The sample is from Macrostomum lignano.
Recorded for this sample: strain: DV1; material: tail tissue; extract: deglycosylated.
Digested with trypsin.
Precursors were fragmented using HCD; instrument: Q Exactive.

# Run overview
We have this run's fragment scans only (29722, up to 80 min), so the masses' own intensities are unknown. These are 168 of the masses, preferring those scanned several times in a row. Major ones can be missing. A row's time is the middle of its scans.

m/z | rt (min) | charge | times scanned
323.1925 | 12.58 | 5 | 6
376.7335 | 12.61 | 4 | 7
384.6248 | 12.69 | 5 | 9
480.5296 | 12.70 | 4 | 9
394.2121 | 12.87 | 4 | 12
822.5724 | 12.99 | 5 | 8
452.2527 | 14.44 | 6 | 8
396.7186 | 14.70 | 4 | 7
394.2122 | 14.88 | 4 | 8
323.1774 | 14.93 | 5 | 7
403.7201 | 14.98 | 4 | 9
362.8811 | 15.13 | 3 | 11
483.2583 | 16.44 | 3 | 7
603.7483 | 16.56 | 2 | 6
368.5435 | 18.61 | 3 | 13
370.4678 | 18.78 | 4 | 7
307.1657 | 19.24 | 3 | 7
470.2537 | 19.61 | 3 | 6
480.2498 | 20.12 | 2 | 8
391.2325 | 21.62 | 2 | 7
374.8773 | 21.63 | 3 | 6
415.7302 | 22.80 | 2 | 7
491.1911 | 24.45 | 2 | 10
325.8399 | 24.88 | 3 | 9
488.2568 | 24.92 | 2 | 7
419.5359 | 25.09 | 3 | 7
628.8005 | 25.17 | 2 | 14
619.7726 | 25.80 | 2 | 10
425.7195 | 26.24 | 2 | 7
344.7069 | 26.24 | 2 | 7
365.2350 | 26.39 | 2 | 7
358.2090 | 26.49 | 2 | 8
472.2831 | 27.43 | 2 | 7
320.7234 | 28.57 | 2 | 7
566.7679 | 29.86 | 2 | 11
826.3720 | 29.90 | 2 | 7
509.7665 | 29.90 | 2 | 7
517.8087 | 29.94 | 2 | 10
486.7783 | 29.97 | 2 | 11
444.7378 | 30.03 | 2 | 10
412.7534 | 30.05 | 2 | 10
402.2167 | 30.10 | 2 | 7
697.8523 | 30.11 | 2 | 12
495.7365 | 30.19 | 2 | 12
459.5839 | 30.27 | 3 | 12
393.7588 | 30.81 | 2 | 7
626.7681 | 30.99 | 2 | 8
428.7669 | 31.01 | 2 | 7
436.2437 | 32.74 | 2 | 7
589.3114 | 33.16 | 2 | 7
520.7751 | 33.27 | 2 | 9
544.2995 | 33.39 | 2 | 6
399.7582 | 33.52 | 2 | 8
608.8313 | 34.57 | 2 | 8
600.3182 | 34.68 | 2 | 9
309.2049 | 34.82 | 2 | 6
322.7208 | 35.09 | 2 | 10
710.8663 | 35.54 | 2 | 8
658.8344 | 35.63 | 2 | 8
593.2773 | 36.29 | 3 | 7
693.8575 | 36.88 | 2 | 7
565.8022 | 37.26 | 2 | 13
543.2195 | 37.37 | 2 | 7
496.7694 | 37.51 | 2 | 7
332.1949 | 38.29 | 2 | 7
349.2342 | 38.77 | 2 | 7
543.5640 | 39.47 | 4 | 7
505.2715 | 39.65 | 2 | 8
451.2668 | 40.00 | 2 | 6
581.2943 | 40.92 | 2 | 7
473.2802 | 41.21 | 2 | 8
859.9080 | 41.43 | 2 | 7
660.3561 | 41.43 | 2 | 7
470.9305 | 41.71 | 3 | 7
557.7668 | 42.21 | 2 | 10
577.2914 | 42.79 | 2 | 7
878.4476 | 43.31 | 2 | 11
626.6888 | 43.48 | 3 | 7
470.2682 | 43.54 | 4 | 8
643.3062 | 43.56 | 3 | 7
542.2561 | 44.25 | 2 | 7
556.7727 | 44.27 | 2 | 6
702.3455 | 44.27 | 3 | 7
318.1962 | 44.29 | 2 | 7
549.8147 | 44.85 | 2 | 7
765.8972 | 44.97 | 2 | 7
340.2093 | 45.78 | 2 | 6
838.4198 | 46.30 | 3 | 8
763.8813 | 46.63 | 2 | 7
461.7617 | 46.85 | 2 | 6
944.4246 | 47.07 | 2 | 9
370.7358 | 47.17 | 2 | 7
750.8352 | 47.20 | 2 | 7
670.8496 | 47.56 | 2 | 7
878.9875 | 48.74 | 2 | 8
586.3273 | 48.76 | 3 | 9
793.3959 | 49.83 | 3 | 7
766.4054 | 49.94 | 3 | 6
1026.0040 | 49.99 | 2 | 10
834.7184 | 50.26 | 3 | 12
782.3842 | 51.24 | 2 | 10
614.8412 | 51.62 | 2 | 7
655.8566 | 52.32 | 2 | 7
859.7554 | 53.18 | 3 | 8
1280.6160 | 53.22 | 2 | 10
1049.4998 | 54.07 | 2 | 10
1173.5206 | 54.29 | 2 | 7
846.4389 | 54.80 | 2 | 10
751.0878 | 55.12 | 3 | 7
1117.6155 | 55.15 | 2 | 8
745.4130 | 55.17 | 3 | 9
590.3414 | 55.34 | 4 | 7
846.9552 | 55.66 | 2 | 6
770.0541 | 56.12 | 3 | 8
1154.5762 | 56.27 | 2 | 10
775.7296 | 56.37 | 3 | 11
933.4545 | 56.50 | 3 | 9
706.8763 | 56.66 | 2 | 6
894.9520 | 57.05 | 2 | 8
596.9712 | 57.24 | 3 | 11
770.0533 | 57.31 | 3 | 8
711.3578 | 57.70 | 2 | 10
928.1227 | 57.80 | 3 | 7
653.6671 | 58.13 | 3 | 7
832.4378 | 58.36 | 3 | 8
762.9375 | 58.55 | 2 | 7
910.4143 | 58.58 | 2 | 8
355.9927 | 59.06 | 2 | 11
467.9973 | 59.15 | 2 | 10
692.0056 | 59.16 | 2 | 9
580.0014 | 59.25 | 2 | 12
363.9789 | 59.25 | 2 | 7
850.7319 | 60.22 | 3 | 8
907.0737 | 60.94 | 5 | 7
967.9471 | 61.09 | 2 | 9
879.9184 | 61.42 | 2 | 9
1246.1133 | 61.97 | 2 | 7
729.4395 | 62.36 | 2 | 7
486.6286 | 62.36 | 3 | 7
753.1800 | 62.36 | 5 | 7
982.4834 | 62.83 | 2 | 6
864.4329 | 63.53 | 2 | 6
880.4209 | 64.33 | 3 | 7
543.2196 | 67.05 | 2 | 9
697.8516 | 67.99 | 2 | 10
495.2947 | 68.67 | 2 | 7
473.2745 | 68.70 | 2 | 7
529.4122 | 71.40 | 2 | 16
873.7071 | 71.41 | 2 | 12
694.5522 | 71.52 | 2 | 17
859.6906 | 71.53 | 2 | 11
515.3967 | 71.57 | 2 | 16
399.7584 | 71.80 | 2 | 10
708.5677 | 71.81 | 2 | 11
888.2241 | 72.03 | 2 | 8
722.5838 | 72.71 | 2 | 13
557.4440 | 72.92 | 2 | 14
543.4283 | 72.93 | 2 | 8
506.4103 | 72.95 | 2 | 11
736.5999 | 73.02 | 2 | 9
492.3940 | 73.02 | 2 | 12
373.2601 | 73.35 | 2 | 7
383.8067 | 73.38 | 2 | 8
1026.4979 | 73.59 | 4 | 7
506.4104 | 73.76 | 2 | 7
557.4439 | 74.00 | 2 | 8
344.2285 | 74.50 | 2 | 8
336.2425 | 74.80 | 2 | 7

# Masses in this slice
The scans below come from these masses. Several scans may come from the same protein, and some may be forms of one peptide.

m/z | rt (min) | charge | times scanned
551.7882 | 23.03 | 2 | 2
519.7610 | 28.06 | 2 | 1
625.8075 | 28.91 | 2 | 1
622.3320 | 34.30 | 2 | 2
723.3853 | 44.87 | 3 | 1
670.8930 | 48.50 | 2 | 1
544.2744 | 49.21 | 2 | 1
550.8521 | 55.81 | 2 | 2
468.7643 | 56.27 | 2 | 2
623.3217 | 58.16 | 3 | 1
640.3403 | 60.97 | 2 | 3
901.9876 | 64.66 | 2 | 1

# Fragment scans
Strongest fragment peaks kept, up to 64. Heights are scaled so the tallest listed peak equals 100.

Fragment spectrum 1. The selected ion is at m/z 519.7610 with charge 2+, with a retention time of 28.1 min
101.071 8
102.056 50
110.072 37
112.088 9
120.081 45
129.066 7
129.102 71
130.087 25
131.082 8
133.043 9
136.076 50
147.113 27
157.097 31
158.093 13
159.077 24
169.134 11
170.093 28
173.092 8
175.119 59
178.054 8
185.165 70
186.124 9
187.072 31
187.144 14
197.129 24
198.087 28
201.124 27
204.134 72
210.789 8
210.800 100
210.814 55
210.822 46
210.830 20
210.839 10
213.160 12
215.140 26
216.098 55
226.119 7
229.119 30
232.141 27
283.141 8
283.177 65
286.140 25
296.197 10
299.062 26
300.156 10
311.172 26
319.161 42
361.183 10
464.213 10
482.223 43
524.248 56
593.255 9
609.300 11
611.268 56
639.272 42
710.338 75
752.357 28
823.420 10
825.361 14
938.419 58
Rank 1: GGTLVEYDGK
Probability: 0.99
Explained peaks: 147.113 [y(1)], 204.134 [y(2)], 319.161 [y(3)], 482.223 [y(4)], 611.268 [y(5)], 710.338 [y(6)], 823.420 [y(7)], 216.098 [b(3)], 129.102 [y(1)-H2O], 130.087 [y(1)-NH3], 186.124 [y(2)-H2O], 464.213 [y(4)-H2O], 593.255 [y(5)-H2O], 198.087 [b(3)-H2O], 311.172 [b(4)-H2O], 102.056 [immonium E], 136.076 [immonium Y]

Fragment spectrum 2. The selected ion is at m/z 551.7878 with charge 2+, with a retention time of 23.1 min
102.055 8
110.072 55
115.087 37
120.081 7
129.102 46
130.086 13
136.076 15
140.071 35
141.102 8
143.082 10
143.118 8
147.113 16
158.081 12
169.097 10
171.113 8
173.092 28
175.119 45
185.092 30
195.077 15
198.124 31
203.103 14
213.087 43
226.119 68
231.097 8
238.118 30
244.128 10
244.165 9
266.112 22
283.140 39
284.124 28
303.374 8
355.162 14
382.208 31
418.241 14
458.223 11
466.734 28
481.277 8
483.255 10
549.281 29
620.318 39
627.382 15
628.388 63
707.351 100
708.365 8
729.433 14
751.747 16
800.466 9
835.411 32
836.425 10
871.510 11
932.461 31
Rank 1: VAPQSAMAATR
Probability: 0.99
Explained peaks: 175.119 [y(1)], 418.241 [y(4)], 549.281 [y(5)], 620.318 [y(6)], 707.351 [y(7)], 835.411 [y(8)], 932.461 [y(9)], 466.734 [y(9)++], 171.113 [b(2)], 483.255 [b(5)], 458.223 [y(9)-NH3++], 143.118 [a(2)], 226.119 [internal AAT-H2O], 244.128 [internal AAT]

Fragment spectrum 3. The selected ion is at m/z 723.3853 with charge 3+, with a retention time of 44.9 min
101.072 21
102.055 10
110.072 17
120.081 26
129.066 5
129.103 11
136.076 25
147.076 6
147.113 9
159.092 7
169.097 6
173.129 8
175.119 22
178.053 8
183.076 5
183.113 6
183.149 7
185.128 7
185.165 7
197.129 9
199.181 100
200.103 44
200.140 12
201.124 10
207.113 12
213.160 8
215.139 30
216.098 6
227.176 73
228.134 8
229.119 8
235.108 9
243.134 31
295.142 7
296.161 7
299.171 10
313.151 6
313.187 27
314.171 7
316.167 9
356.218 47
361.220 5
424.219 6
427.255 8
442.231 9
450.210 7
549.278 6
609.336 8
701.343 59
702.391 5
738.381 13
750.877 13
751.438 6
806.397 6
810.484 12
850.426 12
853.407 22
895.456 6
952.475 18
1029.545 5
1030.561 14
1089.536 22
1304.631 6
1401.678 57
Rank 1: LLEIAQVPSQHVDEFTSVR
Probability: 0.99
Explained peaks: 175.119 [y(1)], 361.220 [y(3)], 609.336 [y(5)], 738.381 [y(6)], 853.407 [y(7)], 952.475 [y(8)], 1089.536 [y(9)], 1304.631 [y(11)], 1401.678 [y(12)], 701.343 [y(12)++], 750.877 [y(13)++], 850.426 [y(15)++], 227.176 [b(2)], 356.218 [b(3)], 806.397 [y(14)-NH3++], 895.456 [b(16)-H2O++], 199.181 [a(2)], 185.128 [internal IA], 197.129 [internal VP], 200.103 [internal AQ], 200.140 [internal QV-CO], 215.139 [internal LE-CO], 216.098 [internal SQ], 228.134 [internal QV], 243.134 [internal LE], 295.142 [internal PSQ-H2O], 296.161 [internal EIA-H2O], 299.171 [internal AQV], 313.151 [internal PSQ], 313.187 [internal IAQ], 314.171 [internal EIA], 427.255 [internal LEIA], 442.231 [internal EIAQ], 450.210 [internal PSQH], 549.278 [internal PSQHV], 101.072 [immonium Q], 102.055 [immonium E], 110.072 [immonium H], 120.081 [immonium F]

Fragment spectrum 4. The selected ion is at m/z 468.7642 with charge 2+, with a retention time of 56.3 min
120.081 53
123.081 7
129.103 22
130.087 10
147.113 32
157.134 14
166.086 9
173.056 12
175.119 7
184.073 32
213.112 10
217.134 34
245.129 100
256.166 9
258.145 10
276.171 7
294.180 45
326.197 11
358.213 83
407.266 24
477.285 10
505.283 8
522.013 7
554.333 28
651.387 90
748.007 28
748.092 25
Rank 1: DGLPFLFK
Probability: 0.98
Explained peaks: 147.113 [y(1)], 294.180 [y(2)], 407.266 [y(3)], 554.333 [y(4)], 651.387 [y(5)], 326.197 [y(5)++], 173.056 [b(2)], 129.103 [y(1)-H2O], 130.087 [y(1)-NH3], 276.171 [y(2)-H2O], 258.145 [a(3)], 217.134 [internal PF-CO], 245.129 [internal PF], 358.213 [internal LPF], 505.283 [internal PFLF], 120.081 [immonium F]

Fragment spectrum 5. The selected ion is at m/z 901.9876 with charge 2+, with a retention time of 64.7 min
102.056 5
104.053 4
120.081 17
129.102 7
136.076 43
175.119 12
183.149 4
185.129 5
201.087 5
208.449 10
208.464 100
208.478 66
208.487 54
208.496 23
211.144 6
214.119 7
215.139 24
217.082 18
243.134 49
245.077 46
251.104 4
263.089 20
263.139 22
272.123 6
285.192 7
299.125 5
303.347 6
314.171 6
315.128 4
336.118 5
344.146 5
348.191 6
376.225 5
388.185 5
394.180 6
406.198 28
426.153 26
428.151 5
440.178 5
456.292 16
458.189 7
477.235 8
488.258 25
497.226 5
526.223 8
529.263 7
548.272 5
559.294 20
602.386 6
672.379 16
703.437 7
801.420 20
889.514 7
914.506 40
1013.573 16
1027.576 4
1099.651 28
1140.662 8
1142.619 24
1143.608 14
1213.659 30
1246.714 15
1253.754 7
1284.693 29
Rank 1: DEVGGVFPLWTTGLLAK
Probability: 0.95
Explained peaks: 602.386 [y(6)], 703.437 [y(7)], 889.514 [y(8)], 1099.651 [y(10)], 1246.714 [y(11)], 245.077 [b(2)], 344.146 [b(3)], 458.189 [b(5)], 129.102 [y(1)-H2O], 440.178 [b(5)-H2O], 217.082 [a(2)], 102.056 [immonium E], 120.081 [immonium F]

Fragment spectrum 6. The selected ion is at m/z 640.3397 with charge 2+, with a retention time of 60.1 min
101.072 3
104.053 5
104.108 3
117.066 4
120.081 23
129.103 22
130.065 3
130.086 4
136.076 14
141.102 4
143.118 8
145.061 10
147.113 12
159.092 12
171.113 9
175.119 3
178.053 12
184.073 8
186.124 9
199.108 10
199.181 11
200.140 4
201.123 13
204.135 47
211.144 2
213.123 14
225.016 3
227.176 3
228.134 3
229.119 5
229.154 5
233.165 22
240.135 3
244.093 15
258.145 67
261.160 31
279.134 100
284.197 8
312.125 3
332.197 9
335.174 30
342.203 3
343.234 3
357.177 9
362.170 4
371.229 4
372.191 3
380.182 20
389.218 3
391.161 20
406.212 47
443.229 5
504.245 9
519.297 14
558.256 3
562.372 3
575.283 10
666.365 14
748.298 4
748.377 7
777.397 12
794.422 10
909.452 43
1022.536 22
Rank 1: SGLLDQFLAMGK
Probability: 0.99
Explained peaks: 147.113 [y(1)], 204.135 [y(2)], 335.174 [y(3)], 406.212 [y(4)], 519.297 [y(5)], 666.365 [y(6)], 794.422 [y(7)], 909.452 [y(8)], 1022.536 [y(9)], 145.061 [b(2)], 258.145 [b(3)], 371.229 [b(4)], 129.103 [y(1)-H2O], 130.086 [y(1)-NH3], 186.124 [y(2)-H2O], 777.397 [y(7)-NH3], 240.135 [b(3)-H2O], 117.066 [a(2)], 343.234 [a(4)], 143.118 [internal GL-CO], 171.113 [internal GL], 199.181 [internal LL-CO], 201.123 [internal LD-CO], 227.176 [internal LL], 229.119 [internal LD], 233.165 [internal FL-CO], 244.093 [internal DQ], 261.160 [internal FL], 284.197 [internal GLL], 332.197 [internal FLA], 342.203 [internal LLD], 357.177 [internal LDQ], 389.218 [internal QFL], 391.161 [internal DQF], 504.245 [internal LDQF], 101.072 [immonium Q], 104.053 [immonium M], 120.081 [immonium F]

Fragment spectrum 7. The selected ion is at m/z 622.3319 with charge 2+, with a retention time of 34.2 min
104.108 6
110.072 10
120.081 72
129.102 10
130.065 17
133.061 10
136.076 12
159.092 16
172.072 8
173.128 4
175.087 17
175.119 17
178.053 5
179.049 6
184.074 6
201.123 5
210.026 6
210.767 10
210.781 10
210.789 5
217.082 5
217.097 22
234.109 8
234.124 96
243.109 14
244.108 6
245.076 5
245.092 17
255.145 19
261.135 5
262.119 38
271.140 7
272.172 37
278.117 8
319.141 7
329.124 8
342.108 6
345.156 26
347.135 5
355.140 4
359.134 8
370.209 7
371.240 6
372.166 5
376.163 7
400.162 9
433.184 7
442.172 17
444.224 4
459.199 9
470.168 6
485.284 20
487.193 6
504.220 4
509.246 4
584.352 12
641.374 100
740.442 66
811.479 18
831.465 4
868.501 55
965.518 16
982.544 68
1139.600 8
Rank 1: NFNGAVGVNVPR
Probability: 0.99
Explained peaks: 175.119 [y(1)], 272.172 [y(2)], 371.240 [y(3)], 485.284 [y(4)], 584.352 [y(5)], 641.374 [y(6)], 740.442 [y(7)], 811.479 [y(8)], 868.501 [y(9)], 982.544 [y(10)], 262.119 [b(2)], 376.163 [b(3)], 433.184 [b(4)], 504.220 [b(5)], 255.145 [y(2)-NH3], 965.518 [y(10)-NH3], 244.108 [b(2)-H2O], 245.092 [b(2)-NH3], 359.134 [b(3)-NH3], 487.193 [b(5)-NH3], 234.124 [a(2)], 172.072 [internal NG], 243.109 [internal NGA], 271.140 [internal GVN], 319.141 [internal FNG], 370.209 [internal VGVN], 120.081 [immonium F]

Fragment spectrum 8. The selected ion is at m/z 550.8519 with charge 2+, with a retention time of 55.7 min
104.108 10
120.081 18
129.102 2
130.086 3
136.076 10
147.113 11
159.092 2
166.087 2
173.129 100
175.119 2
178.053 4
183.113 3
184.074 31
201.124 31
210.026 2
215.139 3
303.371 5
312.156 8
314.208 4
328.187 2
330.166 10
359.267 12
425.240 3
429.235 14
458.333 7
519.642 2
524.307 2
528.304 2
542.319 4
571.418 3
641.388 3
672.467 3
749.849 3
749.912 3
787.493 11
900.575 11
Rank 1: SLLDTLVVIK
Probability: 0.99
Explained peaks: 147.113 [y(1)], 359.267 [y(3)], 458.333 [y(4)], 571.418 [y(5)], 672.467 [y(6)], 787.493 [y(7)], 900.575 [y(8)], 201.124 [b(2)], 314.208 [b(3)], 429.235 [b(4)], 129.102 [y(1)-H2O], 130.086 [y(1)-NH3], 183.113 [b(2)-H2O], 173.129 [a(2)], 215.139 [internal TL], 312.156 [internal LDT-H2O], 330.166 [internal LDT]

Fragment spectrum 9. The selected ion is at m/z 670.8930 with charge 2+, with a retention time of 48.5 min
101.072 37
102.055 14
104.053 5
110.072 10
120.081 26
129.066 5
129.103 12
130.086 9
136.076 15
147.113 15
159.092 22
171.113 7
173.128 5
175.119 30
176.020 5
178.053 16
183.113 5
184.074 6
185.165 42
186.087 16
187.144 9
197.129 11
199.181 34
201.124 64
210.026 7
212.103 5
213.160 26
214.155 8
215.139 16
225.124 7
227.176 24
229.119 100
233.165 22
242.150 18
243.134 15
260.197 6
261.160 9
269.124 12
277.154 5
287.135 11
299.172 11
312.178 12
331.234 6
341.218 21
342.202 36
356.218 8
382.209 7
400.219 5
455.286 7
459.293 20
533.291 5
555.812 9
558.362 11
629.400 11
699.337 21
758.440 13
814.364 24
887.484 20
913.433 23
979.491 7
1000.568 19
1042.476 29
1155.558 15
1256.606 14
Rank 1: VLQLEEAVGAAIK
Probability: 0.99
Explained peaks: 147.113 [y(1)], 260.197 [y(2)], 331.234 [y(3)], 459.293 [y(5)], 558.362 [y(6)], 629.400 [y(7)], 758.440 [y(8)], 887.484 [y(9)], 1000.568 [y(10)], 213.160 [b(2)], 341.218 [b(3)], 129.103 [y(1)-H2O], 130.086 [y(1)-NH3], 555.812 [y(11)-H2O++], 185.165 [a(2)], 299.172 [internal AVGA], 101.072 [immonium Q], 102.055 [immonium E]

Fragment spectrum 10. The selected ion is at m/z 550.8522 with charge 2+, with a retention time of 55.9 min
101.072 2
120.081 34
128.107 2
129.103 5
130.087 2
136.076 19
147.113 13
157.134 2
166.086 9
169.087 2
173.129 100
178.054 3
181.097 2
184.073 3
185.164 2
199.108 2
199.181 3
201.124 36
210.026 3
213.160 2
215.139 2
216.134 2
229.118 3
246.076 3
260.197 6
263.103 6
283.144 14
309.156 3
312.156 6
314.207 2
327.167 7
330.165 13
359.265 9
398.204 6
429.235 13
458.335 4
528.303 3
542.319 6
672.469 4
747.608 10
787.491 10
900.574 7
Same precursor as scan 8 and at about the same time. Recurring here: scan 8's b(3), b(4), y(1), y(3), y(4), y(6), y(7) and y(8).
Rank 1: SLLDTLVVIK
Probability: 0.99
Explained peaks: 147.113 [y(1)], 260.197 [y(2)], 359.265 [y(3)], 458.335 [y(4)], 672.469 [y(6)], 787.491 [y(7)], 900.574 [y(8)], 201.124 [b(2)], 314.207 [b(3)], 429.235 [b(4)], 129.103 [y(1)-H2O], 130.087 [y(1)-NH3], 173.129 [a(2)], 185.164 [internal LV-CO], 213.160 [internal LV], 215.139 [internal TL], 229.118 [internal LD], 312.156 [internal LDT-H2O], 330.165 [internal LDT]

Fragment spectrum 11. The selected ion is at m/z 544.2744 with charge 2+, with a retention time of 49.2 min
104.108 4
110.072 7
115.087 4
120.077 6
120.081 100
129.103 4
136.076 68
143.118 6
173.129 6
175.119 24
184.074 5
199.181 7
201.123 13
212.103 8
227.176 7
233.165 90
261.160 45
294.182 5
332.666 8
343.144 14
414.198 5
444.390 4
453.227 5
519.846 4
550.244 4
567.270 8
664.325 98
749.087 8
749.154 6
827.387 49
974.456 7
Rank 1: LFYPNMFR
Probability: 0.99
Explained peaks: 175.119 [y(1)], 453.227 [y(3)], 567.270 [y(4)], 664.325 [y(5)], 332.666 [y(5)++], 827.387 [y(6)], 414.198 [y(6)++], 974.456 [y(7)], 261.160 [b(2)], 550.244 [y(4)-NH3], 233.165 [a(2)], 212.103 [internal PN], 343.144 [internal PNM], 120.081 [immonium F], 136.076 [immonium Y]

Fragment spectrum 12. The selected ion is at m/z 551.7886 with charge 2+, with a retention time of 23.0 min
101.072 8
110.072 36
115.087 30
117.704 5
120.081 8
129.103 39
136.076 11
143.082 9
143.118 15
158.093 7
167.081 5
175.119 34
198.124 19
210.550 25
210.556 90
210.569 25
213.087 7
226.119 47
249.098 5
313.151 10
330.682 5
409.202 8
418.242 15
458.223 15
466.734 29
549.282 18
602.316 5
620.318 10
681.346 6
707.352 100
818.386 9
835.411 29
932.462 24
Same precursor as scan 2 and at about the same time. Recurring here: that scan's y(1), y(4), y(5), y(6), y(7), y(8), y(9) and y(9)++.
Rank 1: VAPQSAMAATR
Probability: 0.99
Explained peaks: 175.119 [y(1)], 418.242 [y(4)], 549.282 [y(5)], 620.318 [y(6)], 707.352 [y(7)], 835.411 [y(8)], 932.462 [y(9)], 466.734 [y(9)++], 158.093 [y(1)-NH3], 818.386 [y(8)-NH3], 409.202 [y(8)-H2O++], 458.223 [y(9)-NH3++], 143.118 [a(2)], 115.087 [internal AA-CO], 143.082 [internal AA], 198.124 [internal PQ-CO], 226.119 [internal PQ], 313.151 [internal PQS], 101.072 [immonium Q]

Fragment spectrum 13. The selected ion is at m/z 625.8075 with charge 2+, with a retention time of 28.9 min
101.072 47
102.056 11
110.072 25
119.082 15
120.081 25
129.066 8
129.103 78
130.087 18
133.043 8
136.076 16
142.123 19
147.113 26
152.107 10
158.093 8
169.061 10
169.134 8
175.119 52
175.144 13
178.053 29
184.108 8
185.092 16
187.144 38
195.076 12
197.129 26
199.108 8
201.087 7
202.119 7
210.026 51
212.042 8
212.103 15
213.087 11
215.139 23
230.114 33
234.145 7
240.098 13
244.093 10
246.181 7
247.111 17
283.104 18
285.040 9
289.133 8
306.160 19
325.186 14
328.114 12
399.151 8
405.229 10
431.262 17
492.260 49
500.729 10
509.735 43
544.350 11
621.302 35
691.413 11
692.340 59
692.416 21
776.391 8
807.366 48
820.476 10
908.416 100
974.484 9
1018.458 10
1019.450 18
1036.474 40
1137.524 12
Rank 1: LTQTDAESVMR
Probability: 0.99
Explained peaks: 175.119 [y(1)], 306.160 [y(2)], 405.229 [y(3)], 492.260 [y(4)], 621.302 [y(5)], 692.340 [y(6)], 807.366 [y(7)], 908.416 [y(8)], 1036.474 [y(9)], 1137.524 [y(10)], 215.139 [b(2)], 158.093 [y(1)-NH3], 289.133 [y(2)-NH3], 1018.458 [y(9)-H2O], 1019.450 [y(9)-NH3], 509.735 [y(9)-H2O++], 197.129 [b(2)-H2O], 325.186 [b(3)-H2O], 187.144 [a(2)], 201.087 [internal AE], 202.119 [internal TQ-CO], 212.103 [internal TQ-H2O], 230.114 [internal TQ], 101.072 [immonium Q], 102.056 [immonium E]

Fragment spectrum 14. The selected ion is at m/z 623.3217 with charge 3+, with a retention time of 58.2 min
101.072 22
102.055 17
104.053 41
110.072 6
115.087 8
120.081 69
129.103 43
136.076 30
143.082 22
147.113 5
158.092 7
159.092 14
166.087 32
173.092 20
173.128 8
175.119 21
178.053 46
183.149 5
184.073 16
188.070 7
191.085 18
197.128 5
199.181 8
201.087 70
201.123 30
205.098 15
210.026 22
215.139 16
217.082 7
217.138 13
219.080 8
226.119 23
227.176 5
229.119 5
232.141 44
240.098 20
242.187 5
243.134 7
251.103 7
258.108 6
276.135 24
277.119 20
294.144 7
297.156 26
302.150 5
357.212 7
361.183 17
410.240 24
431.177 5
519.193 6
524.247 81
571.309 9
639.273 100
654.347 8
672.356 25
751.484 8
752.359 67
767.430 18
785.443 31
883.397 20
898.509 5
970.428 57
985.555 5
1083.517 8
Rank 1: LKDVDTLLSMLDYEGR
Probability: 0.99
Explained peaks: 175.119 [y(1)], 232.141 [y(2)], 361.183 [y(3)], 524.247 [y(4)], 639.273 [y(5)], 752.359 [y(6)], 883.397 [y(7)], 970.428 [y(8)], 1083.517 [y(9)], 242.187 [b(2)], 357.212 [b(3)], 571.309 [b(5)], 672.356 [b(6)], 785.443 [b(7)], 985.555 [b(9)], 158.092 [y(1)-NH3], 654.347 [b(6)-H2O], 767.430 [b(7)-H2O], 173.128 [internal LS-CO], 191.085 [internal SM-CO], 197.128 [internal TL-H2O], 199.181 [internal LL-CO], 201.123 [internal LS], 215.139 [internal TL], 217.082 [internal DT], 219.080 [internal SM], 227.176 [internal LL], 229.119 [internal LD], 431.177 [internal DVDT], 102.055 [immonium E], 104.053 [immonium M], 136.076 [immonium Y]

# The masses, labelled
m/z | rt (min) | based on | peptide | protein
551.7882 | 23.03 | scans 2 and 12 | VAPQSAMAATR | Uncharacterized protein (A0A267FPC2)
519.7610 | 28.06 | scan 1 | GGTLVEYDGK | UTP--glucose-1-phosphate uridylyltransferase (A0A267GES5)
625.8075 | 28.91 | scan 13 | LTQTDAESVMR | UTP--glucose-1-phosphate uridylyltransferase (A0A267GES5)
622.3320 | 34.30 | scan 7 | NFNGAVGVNVPR | UTP--glucose-1-phosphate uridylyltransferase (A0A267GES5)
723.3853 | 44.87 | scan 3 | LLEIAQVPSQHVDEFTSVR | UTP--glucose-1-phosphate uridylyltransferase (A0A267GES5)
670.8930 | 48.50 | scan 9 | VLQLEEAVGAAIK | UTP--glucose-1-phosphate uridylyltransferase (A0A267GES5)
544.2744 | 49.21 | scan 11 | LFYPNMFR | Uncharacterized protein (A0A267FPC2)
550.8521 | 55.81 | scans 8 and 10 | SLLDTLVVIK | UTP--glucose-1-phosphate uridylyltransferase (A0A267GES5)
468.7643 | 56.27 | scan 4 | DGLPFLFK | mannose-6-phosphate isomerase (A0A267FGL1)
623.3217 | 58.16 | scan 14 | LKDVDTLLSMLDYEGR | mannose-6-phosphate isomerase (A0A267FGL1)
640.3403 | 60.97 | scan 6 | SGLLDQFLAMGK | UTP--glucose-1-phosphate uridylyltransferase (A0A267GES5)
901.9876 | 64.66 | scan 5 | DEVGGVFPLWTTGLLAK | Uncharacterized protein (A0A267FPC2)

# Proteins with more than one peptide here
- Scans 1, 3, 6, 7, 8, 9, 10 and 13: 7 peptides of UTP--glucose-1-phosphate uridylyltransferase (BOX15_Mlig028647g3, A0A267GES5). These scans cover residues 26-36, 105-114, 233-244, 294-303, 306-324 and 367-391 of its 510 residues.
- Scans 2, 5, 11 and 12: 3 peptides of Uncharacterized protein (BOX15_Mlig004121g1, A0A267FPC2). These scans cover residues 52-59, 66-82 and 283-293 of its 295 residues.
- Scans 4 and 14: 2 peptides of mannose-6-phosphate isomerase (BOX15_Mlig024161g1, A0A267FGL1). These scans cover residues 102-109 and 307-322 of its 433 residues.